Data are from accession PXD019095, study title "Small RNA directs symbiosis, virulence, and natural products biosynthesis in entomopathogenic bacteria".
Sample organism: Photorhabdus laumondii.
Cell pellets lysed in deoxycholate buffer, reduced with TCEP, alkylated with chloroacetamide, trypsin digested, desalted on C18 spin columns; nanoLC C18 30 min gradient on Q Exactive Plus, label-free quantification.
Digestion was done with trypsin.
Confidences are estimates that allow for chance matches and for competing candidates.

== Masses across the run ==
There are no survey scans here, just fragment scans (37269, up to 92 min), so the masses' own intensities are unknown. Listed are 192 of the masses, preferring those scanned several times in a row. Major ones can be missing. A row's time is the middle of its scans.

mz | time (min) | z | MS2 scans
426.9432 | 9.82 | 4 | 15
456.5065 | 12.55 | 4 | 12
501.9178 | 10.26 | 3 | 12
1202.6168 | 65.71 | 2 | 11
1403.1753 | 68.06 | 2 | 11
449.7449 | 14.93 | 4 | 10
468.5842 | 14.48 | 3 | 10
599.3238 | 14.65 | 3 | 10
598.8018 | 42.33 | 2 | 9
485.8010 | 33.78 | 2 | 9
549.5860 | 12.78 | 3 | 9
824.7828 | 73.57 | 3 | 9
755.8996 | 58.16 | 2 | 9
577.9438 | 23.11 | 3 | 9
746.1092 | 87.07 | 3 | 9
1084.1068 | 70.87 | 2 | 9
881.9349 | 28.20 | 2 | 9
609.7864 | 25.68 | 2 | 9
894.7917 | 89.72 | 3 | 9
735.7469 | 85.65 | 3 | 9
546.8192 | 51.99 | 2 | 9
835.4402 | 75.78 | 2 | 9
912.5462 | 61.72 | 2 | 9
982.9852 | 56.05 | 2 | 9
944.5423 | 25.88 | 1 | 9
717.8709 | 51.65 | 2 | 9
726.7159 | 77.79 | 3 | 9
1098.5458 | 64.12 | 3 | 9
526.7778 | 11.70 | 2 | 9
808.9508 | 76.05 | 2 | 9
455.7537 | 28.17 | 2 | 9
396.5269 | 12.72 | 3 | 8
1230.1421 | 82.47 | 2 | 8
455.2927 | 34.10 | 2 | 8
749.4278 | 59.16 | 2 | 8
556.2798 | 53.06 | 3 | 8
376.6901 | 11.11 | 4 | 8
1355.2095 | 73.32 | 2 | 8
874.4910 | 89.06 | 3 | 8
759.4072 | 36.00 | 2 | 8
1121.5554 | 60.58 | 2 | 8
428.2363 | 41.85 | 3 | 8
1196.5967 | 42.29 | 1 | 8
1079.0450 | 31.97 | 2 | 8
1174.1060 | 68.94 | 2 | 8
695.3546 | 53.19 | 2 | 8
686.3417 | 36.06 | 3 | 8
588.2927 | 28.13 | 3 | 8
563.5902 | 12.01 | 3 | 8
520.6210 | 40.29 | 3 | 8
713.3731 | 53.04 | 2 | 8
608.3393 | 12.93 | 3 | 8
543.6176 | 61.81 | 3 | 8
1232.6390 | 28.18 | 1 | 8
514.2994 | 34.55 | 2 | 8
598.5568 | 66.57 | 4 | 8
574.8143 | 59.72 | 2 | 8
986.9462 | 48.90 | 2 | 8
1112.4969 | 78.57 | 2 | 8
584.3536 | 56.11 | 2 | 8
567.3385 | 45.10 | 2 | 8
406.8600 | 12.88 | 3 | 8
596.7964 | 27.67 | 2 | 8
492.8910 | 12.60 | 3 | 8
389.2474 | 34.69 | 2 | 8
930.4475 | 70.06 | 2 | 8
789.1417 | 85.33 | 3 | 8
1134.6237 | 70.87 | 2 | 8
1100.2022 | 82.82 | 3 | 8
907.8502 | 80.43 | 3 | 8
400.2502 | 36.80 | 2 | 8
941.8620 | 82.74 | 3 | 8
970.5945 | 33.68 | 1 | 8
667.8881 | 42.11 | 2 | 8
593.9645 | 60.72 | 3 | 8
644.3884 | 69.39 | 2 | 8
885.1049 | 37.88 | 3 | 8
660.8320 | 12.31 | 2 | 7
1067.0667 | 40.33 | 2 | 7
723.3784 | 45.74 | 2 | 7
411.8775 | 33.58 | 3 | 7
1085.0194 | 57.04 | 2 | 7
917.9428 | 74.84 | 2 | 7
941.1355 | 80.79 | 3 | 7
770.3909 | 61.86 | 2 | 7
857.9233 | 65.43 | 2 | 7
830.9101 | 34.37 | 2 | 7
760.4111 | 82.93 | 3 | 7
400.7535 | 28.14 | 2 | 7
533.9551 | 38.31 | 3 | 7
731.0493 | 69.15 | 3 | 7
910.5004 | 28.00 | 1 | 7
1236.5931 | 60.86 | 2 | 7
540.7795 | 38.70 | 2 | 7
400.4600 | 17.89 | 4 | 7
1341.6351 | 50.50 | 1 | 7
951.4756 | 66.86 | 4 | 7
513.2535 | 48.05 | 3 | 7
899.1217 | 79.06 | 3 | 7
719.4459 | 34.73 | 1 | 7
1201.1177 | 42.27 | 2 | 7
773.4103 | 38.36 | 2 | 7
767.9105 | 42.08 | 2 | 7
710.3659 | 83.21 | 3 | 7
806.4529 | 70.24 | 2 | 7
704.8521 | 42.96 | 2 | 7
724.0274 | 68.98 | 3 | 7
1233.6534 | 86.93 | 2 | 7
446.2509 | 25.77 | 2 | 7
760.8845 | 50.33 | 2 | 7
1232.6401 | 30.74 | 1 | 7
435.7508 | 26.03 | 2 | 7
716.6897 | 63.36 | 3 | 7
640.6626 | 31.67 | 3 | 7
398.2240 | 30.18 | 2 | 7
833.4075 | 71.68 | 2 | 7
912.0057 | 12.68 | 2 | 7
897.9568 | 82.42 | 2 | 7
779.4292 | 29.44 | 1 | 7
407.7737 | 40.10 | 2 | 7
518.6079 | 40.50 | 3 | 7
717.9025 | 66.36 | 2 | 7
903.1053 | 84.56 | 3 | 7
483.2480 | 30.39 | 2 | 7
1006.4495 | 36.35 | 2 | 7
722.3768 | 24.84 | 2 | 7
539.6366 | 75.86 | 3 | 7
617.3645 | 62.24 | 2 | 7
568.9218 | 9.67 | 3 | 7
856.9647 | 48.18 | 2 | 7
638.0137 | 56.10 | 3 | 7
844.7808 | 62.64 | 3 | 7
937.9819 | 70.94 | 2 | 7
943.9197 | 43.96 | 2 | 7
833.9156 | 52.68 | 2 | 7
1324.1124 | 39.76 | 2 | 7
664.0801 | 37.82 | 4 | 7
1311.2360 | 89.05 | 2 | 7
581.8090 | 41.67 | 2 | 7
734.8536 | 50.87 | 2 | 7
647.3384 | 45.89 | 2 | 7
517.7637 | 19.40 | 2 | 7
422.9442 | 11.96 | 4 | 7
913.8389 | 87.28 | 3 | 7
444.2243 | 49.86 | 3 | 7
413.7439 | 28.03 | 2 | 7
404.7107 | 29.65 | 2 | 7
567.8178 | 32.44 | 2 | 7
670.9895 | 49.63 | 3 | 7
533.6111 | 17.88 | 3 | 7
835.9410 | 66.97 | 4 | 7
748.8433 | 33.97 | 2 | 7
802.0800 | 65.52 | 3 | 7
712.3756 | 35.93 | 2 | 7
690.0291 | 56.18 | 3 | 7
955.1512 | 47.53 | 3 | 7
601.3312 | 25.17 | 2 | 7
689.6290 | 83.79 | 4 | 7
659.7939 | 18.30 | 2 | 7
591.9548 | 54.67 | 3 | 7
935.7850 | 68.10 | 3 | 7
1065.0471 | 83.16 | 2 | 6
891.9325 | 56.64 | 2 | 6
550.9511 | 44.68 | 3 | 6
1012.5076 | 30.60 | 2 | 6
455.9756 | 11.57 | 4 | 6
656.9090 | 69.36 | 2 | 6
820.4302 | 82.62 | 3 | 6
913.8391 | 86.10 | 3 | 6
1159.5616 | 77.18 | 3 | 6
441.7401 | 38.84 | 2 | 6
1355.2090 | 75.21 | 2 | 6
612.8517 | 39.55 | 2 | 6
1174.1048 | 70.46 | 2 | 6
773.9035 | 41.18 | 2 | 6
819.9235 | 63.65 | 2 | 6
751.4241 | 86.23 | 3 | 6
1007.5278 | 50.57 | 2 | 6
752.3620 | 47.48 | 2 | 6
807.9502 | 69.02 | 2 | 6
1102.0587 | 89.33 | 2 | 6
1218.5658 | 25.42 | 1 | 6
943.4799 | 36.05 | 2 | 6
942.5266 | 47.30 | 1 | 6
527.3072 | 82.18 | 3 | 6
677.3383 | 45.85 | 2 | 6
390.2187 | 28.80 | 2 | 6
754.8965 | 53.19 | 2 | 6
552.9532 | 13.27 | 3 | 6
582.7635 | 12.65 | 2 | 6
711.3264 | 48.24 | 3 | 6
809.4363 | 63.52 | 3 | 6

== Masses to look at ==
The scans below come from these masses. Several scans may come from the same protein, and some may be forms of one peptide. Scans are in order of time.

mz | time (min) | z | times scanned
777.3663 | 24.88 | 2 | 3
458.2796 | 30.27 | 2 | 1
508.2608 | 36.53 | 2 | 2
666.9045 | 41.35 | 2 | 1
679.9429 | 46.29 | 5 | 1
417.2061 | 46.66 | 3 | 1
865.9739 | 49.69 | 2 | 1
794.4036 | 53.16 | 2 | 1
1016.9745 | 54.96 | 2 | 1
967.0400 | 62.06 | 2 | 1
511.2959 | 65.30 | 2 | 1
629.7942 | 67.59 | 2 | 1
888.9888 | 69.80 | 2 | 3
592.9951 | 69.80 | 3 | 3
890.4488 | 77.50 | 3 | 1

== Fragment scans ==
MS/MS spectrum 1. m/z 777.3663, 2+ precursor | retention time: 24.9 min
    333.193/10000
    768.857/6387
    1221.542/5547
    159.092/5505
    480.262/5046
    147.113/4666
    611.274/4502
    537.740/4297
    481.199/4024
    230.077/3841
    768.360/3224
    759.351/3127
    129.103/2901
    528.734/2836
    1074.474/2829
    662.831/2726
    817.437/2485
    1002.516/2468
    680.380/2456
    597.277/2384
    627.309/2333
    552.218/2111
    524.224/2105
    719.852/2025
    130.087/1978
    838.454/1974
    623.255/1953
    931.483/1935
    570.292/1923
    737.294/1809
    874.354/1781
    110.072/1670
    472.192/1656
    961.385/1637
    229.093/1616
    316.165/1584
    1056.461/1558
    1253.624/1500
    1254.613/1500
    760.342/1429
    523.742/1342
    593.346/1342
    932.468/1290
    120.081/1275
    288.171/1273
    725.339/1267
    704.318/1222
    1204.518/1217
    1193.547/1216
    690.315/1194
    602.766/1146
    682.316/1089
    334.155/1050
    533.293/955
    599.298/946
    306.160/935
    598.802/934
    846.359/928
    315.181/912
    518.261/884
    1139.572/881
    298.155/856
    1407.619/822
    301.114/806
Fragment ions: none
Assignment: unassigned

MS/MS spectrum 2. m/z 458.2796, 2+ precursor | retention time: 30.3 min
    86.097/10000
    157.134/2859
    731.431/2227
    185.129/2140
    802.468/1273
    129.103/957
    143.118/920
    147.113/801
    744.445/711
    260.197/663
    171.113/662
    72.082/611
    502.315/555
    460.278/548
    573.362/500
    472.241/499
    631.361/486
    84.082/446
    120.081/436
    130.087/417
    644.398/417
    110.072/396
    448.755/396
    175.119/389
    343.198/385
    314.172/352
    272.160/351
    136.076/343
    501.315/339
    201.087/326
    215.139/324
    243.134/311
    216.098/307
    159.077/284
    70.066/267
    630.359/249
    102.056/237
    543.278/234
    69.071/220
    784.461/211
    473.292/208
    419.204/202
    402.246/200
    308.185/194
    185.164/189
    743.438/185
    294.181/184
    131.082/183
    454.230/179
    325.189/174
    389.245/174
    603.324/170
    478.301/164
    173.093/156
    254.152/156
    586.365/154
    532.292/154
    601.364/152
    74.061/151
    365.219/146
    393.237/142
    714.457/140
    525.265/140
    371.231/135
Fragment ions:
84.082 immonium K-NH3
86.097 immonium L/I
102.056 immonium E
129.103 y1-H2O
130.087 y1-NH3
131.082 internal-AS-CO
147.113 y1
157.134 a2
159.077 internal-AS
173.093 internal-AE-CO
185.129 b2
201.087 internal-AE
215.139 internal-EI-CO
243.134 internal-EI
254.152 b3-H2O
260.197 y2
272.160 b3
314.172 internal-LAE
325.189 b4-H2O
343.198 b4
371.231 y3-H2O
460.278 y4
573.362 y5
644.398 y6
731.431 y7
784.461 y8-H2O
802.468 y8
Assignment: IASALAEIK
Confidence: very high
Other candidates: none close
From: UPF0231 protein plu3616 (plu3616, Q7N179)
Probable co-eluting peptide: AVLEVAGVR/2 at m/z 457.28, with b2 171.113, y1 175.119, y4 402.246, y5 501.315, y6 630.359, y7 743.438

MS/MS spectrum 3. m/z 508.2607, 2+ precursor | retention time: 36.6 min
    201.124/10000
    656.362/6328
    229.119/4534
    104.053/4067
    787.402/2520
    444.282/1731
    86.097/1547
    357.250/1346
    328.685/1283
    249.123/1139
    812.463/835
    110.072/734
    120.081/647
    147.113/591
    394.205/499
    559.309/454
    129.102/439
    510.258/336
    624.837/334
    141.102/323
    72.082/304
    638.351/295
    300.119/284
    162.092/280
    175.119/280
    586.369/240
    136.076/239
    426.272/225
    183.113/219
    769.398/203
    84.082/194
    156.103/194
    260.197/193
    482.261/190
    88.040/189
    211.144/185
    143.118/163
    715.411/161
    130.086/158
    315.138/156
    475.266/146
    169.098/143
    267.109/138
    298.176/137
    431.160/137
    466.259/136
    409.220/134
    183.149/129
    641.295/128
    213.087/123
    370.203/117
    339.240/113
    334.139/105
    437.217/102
Fragment ions:
84.082 immonium K-NH3
86.097 immonium L/I
88.040 a1
104.053 immonium M
129.102 y1-H2O
130.086 y1-NH3
147.113 y1
183.149 internal-PL-CO
201.124 a2
211.144 internal-PL
213.087 internal-PD
229.119 b2
260.197 y2
298.176 internal-SPL
300.119 internal-PDS
328.685 y6^2+
339.240 y3-H2O
357.250 y3
394.205 y7^2+
426.272 y4-H2O
431.160 internal-MPDS
444.282 y4
510.258 internal-PDSPL
559.309 y5
638.351 y6-H2O
656.362 y6
769.398 y7-H2O
787.402 y7
Assignment: DIMPDSPLK
Confidence: very high
Other candidates: none close
From: NADP-dependent malic enzyme (GPY51_00960, A0A6L9JEY3)

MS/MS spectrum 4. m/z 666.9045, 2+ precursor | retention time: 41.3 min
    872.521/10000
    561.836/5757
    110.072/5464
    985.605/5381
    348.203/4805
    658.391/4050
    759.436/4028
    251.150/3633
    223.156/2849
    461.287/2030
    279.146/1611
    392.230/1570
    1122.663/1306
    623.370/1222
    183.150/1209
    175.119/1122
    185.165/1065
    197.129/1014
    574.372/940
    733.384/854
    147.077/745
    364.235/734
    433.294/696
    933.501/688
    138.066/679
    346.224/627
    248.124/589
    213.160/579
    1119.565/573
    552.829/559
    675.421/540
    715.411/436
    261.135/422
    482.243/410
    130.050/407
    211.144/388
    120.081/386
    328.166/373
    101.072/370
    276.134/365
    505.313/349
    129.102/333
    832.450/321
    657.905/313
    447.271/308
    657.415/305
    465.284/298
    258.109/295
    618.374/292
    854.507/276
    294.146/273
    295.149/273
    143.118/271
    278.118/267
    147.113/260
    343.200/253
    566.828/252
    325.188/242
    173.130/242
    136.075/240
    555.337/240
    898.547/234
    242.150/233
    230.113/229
Fragment ions:
110.072 immonium H
175.119 y1
183.150 a2
211.144 b2
223.156 internal-IH-CO
251.150 internal-IH
348.203 b3
364.235 internal-IHI
433.294 a4
461.287 b4
465.284 internal-HILT
552.829 y10-H2O^2+
561.836 y10^2+
574.372 b5
618.374 y11^2+
657.415 b6-H2O
657.905 precursor-H2O^2+
658.391 y6
675.421 b6
759.436 y7
854.507 y8-H2O
872.521 y8
985.605 y9
1122.663 y10
Assignment: PIHILTPISSVR
Confidence: very high
Other candidates: none close
From: NADP-dependent malic enzyme (GPY51_00960, A0A6L9JEY3)

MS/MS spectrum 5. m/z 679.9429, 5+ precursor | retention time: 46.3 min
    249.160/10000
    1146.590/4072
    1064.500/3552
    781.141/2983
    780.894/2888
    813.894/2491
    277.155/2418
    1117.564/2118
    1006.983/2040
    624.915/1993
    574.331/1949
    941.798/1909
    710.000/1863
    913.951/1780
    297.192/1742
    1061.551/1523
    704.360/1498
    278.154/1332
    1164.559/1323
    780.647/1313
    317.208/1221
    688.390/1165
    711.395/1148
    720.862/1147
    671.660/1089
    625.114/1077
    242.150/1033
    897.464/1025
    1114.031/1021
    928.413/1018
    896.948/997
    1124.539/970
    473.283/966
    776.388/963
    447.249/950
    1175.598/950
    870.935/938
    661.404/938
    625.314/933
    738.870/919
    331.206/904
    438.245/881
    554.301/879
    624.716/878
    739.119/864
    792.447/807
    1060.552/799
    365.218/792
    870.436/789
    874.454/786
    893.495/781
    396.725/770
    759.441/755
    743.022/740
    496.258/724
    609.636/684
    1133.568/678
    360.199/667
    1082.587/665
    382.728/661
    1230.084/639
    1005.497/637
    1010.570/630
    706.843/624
Fragment ions:
249.160 a2
277.155 b2
297.192 internal-PAK
360.199 y3
365.218 internal-PGPI
473.283 y4
496.258 internal-PGPIM
574.331 y5
609.636 y16^3+
624.716 y29^5+
624.915 y29^5+ 13C
625.114 y29^5+ 13C2
625.314 y29^5+ 13C3
671.660 y18^3+
710.000 y19^3+
711.395 y6
743.022 y20^3+
813.894 y14^2+
870.436 y15^2+
870.935 y15^2+ 13C
874.454 y7
941.798 y26^3+
1005.497 y8
1006.983 y18^2+
1064.500 y19^2+
1114.031 y20^2+
1164.559 y21^2+
1175.598 y10
1230.084 y22^2+
Assignment: YLPAKPGPIMTVDGESLGEHQGLMYHTLGQR
Confidence: very high
Other candidates: none close
From: tRNA-specific 2-thiouridylase MnmA (mnmA, Q7MB22)

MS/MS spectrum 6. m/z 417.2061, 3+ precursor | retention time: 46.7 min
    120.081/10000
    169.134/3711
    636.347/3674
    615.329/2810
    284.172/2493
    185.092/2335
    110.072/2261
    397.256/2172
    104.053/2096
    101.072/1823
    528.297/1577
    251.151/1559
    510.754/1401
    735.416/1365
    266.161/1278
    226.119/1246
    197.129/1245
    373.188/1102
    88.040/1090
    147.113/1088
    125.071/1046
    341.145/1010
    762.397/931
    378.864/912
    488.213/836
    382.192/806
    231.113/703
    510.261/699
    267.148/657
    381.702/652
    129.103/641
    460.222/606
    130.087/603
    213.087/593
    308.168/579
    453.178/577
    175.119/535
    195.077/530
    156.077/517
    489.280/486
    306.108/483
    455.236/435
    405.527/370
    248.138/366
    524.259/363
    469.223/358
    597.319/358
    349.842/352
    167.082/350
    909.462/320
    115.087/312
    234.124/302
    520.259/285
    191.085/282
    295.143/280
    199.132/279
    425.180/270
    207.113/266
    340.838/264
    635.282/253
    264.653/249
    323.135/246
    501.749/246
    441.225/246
Fragment ions:
88.040 a1
101.072 immonium Q
104.053 immonium M
110.072 immonium H
120.081 immonium F
129.103 y1-H2O
130.087 y1-NH3
147.113 y1
185.092 a2
195.077 b2-H2O
199.132 y3^2+
213.087 b2
226.119 internal-PQ
251.151 internal-LH
264.653 y4^2+
266.161 y2-H2O
267.148 y2-NH3
284.172 y2
295.143 internal-FF
308.168 y5^2+
323.135 b3-H2O
341.145 b3
373.188 y6-NH3^2+
378.864 y9^3+
381.702 y6^2+
382.192 internal-MLH
397.256 y3
455.236 y7^2+
460.222 a4
469.223 internal-SMLH
488.213 b4
510.261 y8-H2O^2+
510.754 y8-NH3^2+
520.259 internal-PQFF
528.297 y4
597.319 y5-H2O
615.329 y5
635.282 b5
762.397 y6
909.462 y7
Assignment: DPQFFSMLHK
Confidence: very high
Other candidates: none close
From: RNA polymerase factor sigma-70 (GPY51_12440, A0A6L9JP63)

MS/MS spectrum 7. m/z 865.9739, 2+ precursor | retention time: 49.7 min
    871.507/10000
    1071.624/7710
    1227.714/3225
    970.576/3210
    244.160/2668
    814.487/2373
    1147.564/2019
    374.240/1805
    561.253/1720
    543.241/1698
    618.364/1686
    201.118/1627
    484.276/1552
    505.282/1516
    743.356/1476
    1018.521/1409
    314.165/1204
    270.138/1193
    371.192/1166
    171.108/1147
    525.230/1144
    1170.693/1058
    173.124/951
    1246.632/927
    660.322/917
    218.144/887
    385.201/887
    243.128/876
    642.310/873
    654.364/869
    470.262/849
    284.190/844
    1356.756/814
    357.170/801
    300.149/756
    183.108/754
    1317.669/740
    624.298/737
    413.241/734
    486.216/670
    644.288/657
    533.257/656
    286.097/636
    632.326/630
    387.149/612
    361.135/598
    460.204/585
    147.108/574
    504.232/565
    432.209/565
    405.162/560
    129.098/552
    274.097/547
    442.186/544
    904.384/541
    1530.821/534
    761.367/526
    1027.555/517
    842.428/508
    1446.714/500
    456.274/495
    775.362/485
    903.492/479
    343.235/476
Fragment ions:
361.135 internal-SSEG
374.240 y4
405.162 internal-TSSE
486.216 b5-H2O
504.232 b5
505.282 y5
533.257 a6
543.241 b6-H2O
561.253 b6
618.364 y6
632.326 a7
642.310 b7-H2O
660.322 b7
743.356 b8-H2O
761.367 b8
814.487 y8
842.428 b9-H2O
871.507 y9
970.576 y10
1071.624 y11
1170.693 y12
1227.714 y13
1356.756 y14
1530.821 y16
Assignment: VTSSEGVTVGPVLMGVAK
Confidence: very high
Other candidates: none close
From: NADP-dependent malic enzyme (GPY51_00960, A0A6L9JEY3)

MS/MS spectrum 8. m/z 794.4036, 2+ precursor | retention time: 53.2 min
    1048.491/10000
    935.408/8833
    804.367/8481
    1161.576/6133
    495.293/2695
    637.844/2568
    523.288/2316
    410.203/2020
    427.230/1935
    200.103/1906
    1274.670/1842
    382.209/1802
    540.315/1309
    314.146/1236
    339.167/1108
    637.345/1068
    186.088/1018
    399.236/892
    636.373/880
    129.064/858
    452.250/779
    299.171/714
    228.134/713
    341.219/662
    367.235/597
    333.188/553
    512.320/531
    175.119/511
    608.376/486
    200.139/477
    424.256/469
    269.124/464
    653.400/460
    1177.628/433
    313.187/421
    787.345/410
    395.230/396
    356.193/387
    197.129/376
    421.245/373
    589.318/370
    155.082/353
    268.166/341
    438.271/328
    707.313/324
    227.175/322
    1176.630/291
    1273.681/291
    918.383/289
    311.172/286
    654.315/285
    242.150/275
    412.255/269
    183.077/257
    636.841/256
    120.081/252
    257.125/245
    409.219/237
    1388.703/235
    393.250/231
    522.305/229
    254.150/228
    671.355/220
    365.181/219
Fragment ions:
129.064 b2
175.119 y1
186.088 internal-AN
200.103 b3
200.139 internal-NL-CO
227.175 internal-LL
228.134 internal-NL
257.125 internal-AAN
299.171 internal-ANL
314.146 b4
333.188 y3
341.219 internal-NLL
399.236 a5
409.219 b5-H2O
410.203 b5-NH3
412.255 internal-ANLL
427.230 b5
512.320 a6
522.305 b6-H2O
523.288 b6-NH3
540.315 b6
636.373 b7-NH3
653.400 b7
707.313 y6
787.345 y7-NH3
804.367 y7
918.383 y8-NH3
935.408 y8
1048.491 y9
1161.576 y10
1274.670 y11
1388.703 y12
Assignment: GAANLLIMPNMESAR
Confidence: very high
Other candidates: none close
From: NADP-dependent malic enzyme (GPY51_00960, A0A6L9JEY3)

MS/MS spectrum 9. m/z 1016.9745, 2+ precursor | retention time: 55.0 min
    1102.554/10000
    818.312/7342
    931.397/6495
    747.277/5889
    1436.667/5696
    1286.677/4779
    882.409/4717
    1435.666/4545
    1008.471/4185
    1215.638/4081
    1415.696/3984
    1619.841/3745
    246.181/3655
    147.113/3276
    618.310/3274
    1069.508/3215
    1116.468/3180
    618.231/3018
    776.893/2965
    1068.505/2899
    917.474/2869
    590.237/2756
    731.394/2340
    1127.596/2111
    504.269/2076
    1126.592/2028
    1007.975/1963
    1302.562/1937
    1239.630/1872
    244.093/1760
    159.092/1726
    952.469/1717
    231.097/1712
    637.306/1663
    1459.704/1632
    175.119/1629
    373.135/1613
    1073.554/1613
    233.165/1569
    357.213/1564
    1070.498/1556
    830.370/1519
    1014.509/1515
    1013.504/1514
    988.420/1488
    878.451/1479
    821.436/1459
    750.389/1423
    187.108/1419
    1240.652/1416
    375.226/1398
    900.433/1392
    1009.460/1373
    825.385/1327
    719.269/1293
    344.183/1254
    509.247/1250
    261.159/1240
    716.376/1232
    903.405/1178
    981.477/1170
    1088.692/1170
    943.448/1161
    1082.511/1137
Fragment ions:
147.113 y1
159.092 immonium W
244.093 internal-NE
246.181 y2
357.213 y3-H2O
373.135 internal-NEE
375.226 y3
504.269 y4
590.237 a5
618.231 b5
618.310 y5
731.394 y6
747.277 b6
776.893 y13^2+
818.312 b7
903.405 a8
917.474 y7
931.397 b8
943.448 y16^2+
988.420 b9
1007.975 precursor-H2O^2+
1008.471 precursor-NH3^2+
1102.554 y9
1215.638 y10
1286.677 y11
1302.562 b11
Assignment: FSMDHEAIGQWLNEEVK
Confidence: very high
Other candidates: none close
From: UPF0231 protein plu3616 (plu3616, Q7N179)
Probable co-eluting peptide: LFEVAAHSSAILSNATPEQEMALQNYGR/3 at m/z 1016.50, with y1 175.119, b2 261.159, y4 509.247, y5 637.306, y6 750.389, y7 821.436, y8 952.469, b10 1013.504, b11 1126.592, y12 1435.666

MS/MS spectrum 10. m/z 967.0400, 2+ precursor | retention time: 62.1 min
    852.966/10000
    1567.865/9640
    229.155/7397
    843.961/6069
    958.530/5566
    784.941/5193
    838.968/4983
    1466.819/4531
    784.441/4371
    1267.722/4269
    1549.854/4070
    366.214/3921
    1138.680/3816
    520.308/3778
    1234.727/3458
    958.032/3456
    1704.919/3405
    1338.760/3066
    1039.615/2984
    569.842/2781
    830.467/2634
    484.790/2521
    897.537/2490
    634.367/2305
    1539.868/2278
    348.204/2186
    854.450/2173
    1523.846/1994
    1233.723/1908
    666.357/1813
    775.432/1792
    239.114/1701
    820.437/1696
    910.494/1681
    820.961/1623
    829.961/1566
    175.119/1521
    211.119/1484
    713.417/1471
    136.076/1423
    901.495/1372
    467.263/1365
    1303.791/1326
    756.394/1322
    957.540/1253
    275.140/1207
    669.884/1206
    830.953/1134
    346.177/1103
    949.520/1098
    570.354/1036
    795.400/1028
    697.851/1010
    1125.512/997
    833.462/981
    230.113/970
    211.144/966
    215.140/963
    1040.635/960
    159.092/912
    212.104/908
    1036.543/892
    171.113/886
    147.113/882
Fragment ions:
171.113 internal-VA
211.119 internal-TH-CO
211.144 y2-H2O
212.104 internal-QT-H2O
229.155 y2
230.113 internal-QT
239.114 internal-TH
348.204 y3-H2O
366.214 y3
467.263 y4
484.790 b9^2+
520.308 b10^2+
569.842 b11^2+
570.354 b11^2+ 13C
634.367 b12^2+
666.357 y6
669.884 b13^2+
713.417 b6
775.432 b15-H2O^2+
795.400 y7
843.961 b16-H2O^2+
852.966 b16^2+
897.537 b8
901.495 b17^2+
958.032 precursor-H2O^2+
958.530 precursor-NH3^2+
1036.543 y10
1039.615 b10
1040.635 b10 13C
1138.680 b11
1267.722 b12
1338.760 b13
1466.819 b14
1539.868 a15
1549.854 b15-H2O
1567.865 b15
1704.919 b16
Assignment: RIVNMVALAAVEAQTHPL
Confidence: very high
Other candidates: none close
From: NADP-dependent malic enzyme (GPY51_00960, A0A6L9JEY3)

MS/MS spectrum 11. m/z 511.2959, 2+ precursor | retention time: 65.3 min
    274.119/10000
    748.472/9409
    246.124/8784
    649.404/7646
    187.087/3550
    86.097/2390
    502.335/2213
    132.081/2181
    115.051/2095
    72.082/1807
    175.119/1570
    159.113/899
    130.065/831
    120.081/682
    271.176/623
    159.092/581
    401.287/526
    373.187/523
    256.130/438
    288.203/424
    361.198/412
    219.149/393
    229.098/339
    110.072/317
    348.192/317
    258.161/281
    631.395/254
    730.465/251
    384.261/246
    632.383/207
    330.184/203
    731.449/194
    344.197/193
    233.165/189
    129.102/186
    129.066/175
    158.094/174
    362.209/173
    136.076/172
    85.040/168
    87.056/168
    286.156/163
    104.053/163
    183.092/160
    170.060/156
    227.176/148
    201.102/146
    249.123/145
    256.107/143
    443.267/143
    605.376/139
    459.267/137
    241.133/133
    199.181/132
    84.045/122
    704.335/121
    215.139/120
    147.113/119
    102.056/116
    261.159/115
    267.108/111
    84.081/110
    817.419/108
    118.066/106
Fragment ions:
72.082 immonium V
86.097 immonium L/I
120.081 immonium F
158.094 y1-NH3
159.092 immonium W
175.119 y1
199.181 internal-IL-CO
215.139 internal-TI
227.176 internal-IL
246.124 a2
249.123 internal-FT
256.107 b2-H2O
258.161 internal-WV-CO
271.176 y2-NH3
274.119 b2
286.156 internal-WV
288.203 y2
330.184 internal-VFT-H2O
344.197 internal-FTI-H2O
348.192 internal-VFT
362.209 internal-FTI
373.187 b3
384.261 y3-NH3
401.287 y3
459.267 y7-NH3^2+
502.335 y4
631.395 y5-H2O
632.383 y5-NH3
649.404 y5
730.465 y6-H2O
731.449 y6-NH3
748.472 y6
Assignment: SWVFTILR
Confidence: very high
Other candidates: none close
From: RNA polymerase factor sigma-70 (GPY51_12440, A0A6L9JP63)

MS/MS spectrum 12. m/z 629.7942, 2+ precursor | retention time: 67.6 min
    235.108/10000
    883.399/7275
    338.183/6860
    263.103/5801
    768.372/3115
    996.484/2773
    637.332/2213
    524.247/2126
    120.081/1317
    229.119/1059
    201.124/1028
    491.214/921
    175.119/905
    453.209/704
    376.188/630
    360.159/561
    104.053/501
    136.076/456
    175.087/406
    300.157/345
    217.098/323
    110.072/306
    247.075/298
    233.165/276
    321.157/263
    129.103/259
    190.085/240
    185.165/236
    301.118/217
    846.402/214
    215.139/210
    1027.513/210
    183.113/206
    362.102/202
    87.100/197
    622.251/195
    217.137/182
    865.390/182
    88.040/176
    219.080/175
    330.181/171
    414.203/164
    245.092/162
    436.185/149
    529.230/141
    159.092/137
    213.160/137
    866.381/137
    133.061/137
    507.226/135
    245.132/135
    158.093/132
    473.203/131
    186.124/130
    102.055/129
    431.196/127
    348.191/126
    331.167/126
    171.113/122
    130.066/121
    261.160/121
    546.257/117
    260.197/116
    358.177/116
Fragment ions:
88.040 a1
104.053 immonium M
120.081 immonium F
136.076 immonium Y
158.093 y1-NH3
175.119 y1
201.124 internal-ID-CO
217.137 internal-ML-CO
219.080 internal-DM-CO
229.119 internal-ID
233.165 internal-FI-CO
235.108 a2
245.092 b2-H2O
245.132 internal-ML
247.075 internal-DM
261.160 internal-FI
263.103 b2
300.157 internal-LAD
321.157 y2-NH3
338.183 y2
348.191 a3
358.177 b3-H2O
360.159 internal-IDM
376.188 b3
431.196 internal-DMLA
436.185 y3-NH3
453.209 y3
473.203 b4-H2O
491.214 b4
507.226 y4-NH3
524.247 y4
622.251 b5
637.332 y5
768.372 y6
865.390 y7-H2O
866.381 y7-H2O 13C
883.399 y7
996.484 y8
Assignment: DFIDMLADYR
Confidence: very high
Other candidates: none close
From: UPF0231 protein plu3616 (plu3616, Q7N179)

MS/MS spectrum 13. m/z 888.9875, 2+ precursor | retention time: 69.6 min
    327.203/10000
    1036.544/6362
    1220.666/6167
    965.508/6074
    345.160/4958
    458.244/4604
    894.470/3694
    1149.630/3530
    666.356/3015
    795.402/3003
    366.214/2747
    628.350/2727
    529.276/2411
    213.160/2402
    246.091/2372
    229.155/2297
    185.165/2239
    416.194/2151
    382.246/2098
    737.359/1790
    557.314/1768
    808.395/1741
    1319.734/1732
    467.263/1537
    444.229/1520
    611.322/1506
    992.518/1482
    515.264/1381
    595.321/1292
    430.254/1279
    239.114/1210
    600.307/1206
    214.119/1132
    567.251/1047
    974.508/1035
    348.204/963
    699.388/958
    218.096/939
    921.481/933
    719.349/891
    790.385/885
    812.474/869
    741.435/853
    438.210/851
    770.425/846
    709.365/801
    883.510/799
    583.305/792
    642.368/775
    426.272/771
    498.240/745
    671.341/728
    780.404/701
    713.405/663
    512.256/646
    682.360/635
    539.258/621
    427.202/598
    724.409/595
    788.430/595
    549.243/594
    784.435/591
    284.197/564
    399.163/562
Relative to scan 10, the neutral mass is about 156.11 Da lighter. The peaks in common include that scan's y2, y3, y4, y6, y7 and y10. Moved by the same mass: scan 10's b6 to 557.314 (b5 here), b8 to 741.435 (b7 here), b10 to 883.510 (b9 here).
Fragment ions:
185.165 a2
213.160 b2
214.119 internal-VN
218.096 internal-NM-CO
229.155 y2
239.114 internal-TH
246.091 internal-NM
284.197 internal-VAL
327.203 b3
345.160 internal-VNM
348.204 y3-H2O
366.214 y3
416.194 internal-NMVA
430.254 a4
438.210 internal-AQTH
444.229 internal-VNMV
458.244 b4
467.263 y4
557.314 b5
595.321 y5
611.322 b6-NH3
628.350 b6
666.356 y6
724.409 b7-NH3
741.435 b7
795.402 y7
812.474 b8
883.510 b9
894.470 y8
965.508 y9
1036.544 y10
1149.630 y11
1220.666 y12
1319.734 y13
Assignment: IVNMVALAAVEAQTHPL
Confidence: very high
Other candidates: none close
From: NADP-dependent malic enzyme (GPY51_00960, A0A6L9JEY3)

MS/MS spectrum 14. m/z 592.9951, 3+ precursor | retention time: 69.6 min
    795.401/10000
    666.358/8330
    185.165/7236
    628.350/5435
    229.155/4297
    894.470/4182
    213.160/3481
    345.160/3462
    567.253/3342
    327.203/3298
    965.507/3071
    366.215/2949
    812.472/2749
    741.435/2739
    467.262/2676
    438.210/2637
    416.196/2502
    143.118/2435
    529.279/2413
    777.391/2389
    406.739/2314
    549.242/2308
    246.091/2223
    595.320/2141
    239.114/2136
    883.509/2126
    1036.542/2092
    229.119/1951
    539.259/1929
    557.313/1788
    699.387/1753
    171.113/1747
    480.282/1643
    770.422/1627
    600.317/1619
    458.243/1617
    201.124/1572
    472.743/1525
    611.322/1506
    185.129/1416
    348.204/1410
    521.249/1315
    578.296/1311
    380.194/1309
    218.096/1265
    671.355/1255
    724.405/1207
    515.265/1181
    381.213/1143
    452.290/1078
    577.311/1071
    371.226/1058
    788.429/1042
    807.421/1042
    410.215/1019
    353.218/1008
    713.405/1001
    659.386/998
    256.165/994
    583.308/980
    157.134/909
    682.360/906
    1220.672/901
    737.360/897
The same neutral mass as scan 13, at another charge and at about the same time. The peaks in common include scan 13's y4, y5, y6, y7, y8, y9, y10 and y12.
Fragment ions:
143.118 internal-VA-CO
157.134 internal-AL-CO
171.113 internal-VA
185.129 internal-AL
185.165 a2
201.124 internal-VE-CO
213.160 b2
218.096 internal-NM-CO
229.119 internal-VE
229.155 y2
239.114 internal-TH
246.091 internal-NM
256.165 internal-ALA
327.203 b3
345.160 internal-VNM
348.204 y3-H2O
366.215 y3
416.196 internal-NMVA
438.210 internal-AQTH
458.243 b4
467.262 y4
557.313 b5
577.311 y5-H2O
578.296 y5-NH3
595.320 y5
611.322 b6-NH3
628.350 b6
666.358 y6
724.405 b7-NH3
741.435 b7
777.391 y7-H2O
795.401 y7
812.472 b8
883.509 b9
894.470 y8
965.507 y9
1036.542 y10
1220.672 y12
Assignment: IVNMVALAAVEAQTHPL
Confidence: very high
Other candidates: none close
From: NADP-dependent malic enzyme (GPY51_00960, A0A6L9JEY3)

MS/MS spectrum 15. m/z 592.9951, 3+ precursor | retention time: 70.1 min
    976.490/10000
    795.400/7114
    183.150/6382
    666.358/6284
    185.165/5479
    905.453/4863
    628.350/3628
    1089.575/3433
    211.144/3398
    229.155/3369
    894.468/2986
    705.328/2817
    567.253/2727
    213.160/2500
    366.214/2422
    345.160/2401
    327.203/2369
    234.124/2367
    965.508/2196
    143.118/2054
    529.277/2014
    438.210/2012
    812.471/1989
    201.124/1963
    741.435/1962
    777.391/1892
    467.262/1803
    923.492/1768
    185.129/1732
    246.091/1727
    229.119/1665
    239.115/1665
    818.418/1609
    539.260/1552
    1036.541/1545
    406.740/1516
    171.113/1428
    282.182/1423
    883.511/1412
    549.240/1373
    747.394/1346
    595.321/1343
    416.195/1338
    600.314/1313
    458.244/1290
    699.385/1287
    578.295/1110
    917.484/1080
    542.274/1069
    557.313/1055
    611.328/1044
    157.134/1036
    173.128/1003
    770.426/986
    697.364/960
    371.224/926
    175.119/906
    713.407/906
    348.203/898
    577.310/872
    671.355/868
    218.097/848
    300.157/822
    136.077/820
Same precursor as scan 14. Shared peaks include that scan's y3, y4, y5, y6, y7, y8, y9 and y10.
Fragment ions:
143.118 internal-VA-CO
157.134 internal-AL-CO
171.113 internal-VA
185.129 internal-AL
185.165 a2
201.124 internal-VE-CO
211.144 y2-H2O
213.160 b2
218.097 internal-NM-CO
229.119 internal-VE
229.155 y2
239.115 internal-TH
246.091 internal-NM
300.157 internal-AVE
327.203 b3
345.160 internal-VNM
348.203 y3-H2O
366.214 y3
416.195 internal-NMVA
438.210 internal-AQTH
458.244 b4
467.262 y4
557.313 b5
577.310 y5-H2O
578.295 y5-NH3
595.321 y5
611.328 b6-NH3
628.350 b6
666.358 y6
741.435 b7
777.391 y7-H2O
795.400 y7
812.471 b8
883.511 b9
894.468 y8
965.508 y9
1036.541 y10
Assignment: IVNMVALAAVEAQTHPL
Confidence: very high
Other candidates: none close
From: NADP-dependent malic enzyme (GPY51_00960, A0A6L9JEY3)

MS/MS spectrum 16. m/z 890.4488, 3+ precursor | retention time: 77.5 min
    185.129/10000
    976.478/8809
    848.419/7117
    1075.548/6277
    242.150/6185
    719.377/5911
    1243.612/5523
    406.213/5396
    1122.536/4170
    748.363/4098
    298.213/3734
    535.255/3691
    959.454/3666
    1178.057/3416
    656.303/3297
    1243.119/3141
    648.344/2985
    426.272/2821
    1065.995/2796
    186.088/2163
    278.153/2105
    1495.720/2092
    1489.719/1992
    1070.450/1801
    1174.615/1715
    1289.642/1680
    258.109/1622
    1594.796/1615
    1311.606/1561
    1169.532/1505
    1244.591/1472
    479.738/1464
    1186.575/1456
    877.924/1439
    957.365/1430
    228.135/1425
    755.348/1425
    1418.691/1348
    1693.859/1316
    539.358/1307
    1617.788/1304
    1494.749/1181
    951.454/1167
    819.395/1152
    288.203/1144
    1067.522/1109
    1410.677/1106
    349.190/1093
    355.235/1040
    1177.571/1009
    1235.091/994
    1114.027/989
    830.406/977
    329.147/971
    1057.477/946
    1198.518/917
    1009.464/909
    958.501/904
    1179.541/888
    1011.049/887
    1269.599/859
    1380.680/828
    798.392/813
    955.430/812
Fragment ions:
185.129 b2
228.135 internal-LN
242.150 internal-LQ
258.109 internal-QE
278.153 y2
298.213 b3
329.147 internal-QAE
349.190 y3
355.235 internal-ILQ
406.213 y4
426.272 b4
479.738 y9-H2O^2+
535.255 y5
539.358 b5
648.344 y6
719.377 y7
748.363 b13^2+
830.406 y8-H2O
848.419 y8
877.924 y16^2+
951.454 y17^2+
959.454 y9-NH3
976.478 y9
1057.477 y19-NH3^2+
1065.995 y19^2+
1075.548 y10
1114.027 y20-NH3^2+
1122.536 y20^2+
1174.615 y11
1178.057 y21-NH3^2+
1186.575 y21^2+
1289.642 y12
1418.691 y13
1489.719 y14
1495.720 b13
1594.796 b14
1617.788 y15
1693.859 b15
Assignment: AILQLNDFHQAEDVVQEALEGAMK
Confidence: very high
Other candidates: none close
From: RNA polymerase factor sigma-70 (GPY51_12440, A0A6L9JP63)

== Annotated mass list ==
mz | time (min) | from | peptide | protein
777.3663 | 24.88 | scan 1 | unknown | -
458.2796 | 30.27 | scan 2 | IASALAEIK | plu3616
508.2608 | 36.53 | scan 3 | DIMPDSPLK | NADP-dependent malic enzyme (A0A6L9JEY3)
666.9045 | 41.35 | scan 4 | PIHILTPISSVR | NADP-dependent malic enzyme (A0A6L9JEY3)
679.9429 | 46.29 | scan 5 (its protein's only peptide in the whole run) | YLPAKPGPIMTVDGESLGEHQGLMYHTLGQR | mnmA (rests on one peptide)
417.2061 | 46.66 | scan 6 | DPQFFSMLHK | RNA polymerase factor sigma-70 (A0A6L9JP63)
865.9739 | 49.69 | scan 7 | VTSSEGVTVGPVLMGVAK | NADP-dependent malic enzyme (A0A6L9JEY3)
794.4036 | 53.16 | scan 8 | GAANLLIMPNMESAR | NADP-dependent malic enzyme (A0A6L9JEY3)
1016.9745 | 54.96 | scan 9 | FSMDHEAIGQWLNEEVK | plu3616
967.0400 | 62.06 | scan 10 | RIVNMVALAAVEAQTHPL | NADP-dependent malic enzyme (A0A6L9JEY3)
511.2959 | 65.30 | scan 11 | SWVFTILR | RNA polymerase factor sigma-70 (A0A6L9JP63)
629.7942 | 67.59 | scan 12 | DFIDMLADYR | plu3616
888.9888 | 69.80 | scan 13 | IVNMVALAAVEAQTHPL | NADP-dependent malic enzyme (A0A6L9JEY3)
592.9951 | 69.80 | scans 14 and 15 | IVNMVALAAVEAQTHPL | NADP-dependent malic enzyme (A0A6L9JEY3)
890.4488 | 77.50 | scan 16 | AILQLNDFHQAEDVVQEALEGAMK | RNA polymerase factor sigma-70 (A0A6L9JP63)

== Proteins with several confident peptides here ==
- Scans 2, 9 and 12: 3 peptides of UPF0231 protein plu3616 (plu3616, Q7N179). These scans cover residues 17-33, 42-50 and 105-114 of its 123 residues.
- Scans 3, 4, 7, 8, 10, 13, 14 and 15: 6 peptides of NADP-dependent malic enzyme (GPY51_00960, A0A6L9JEY3). These scans cover residues 681-704 and 712-759 of its 759 residues.
- Scans 6, 11 and 16: 3 peptides of RNA polymerase factor sigma-70 (GPY51_12440, A0A6L9JP63). These scans cover residues 10-19, 25-48 and 61-68 of its 196 residues.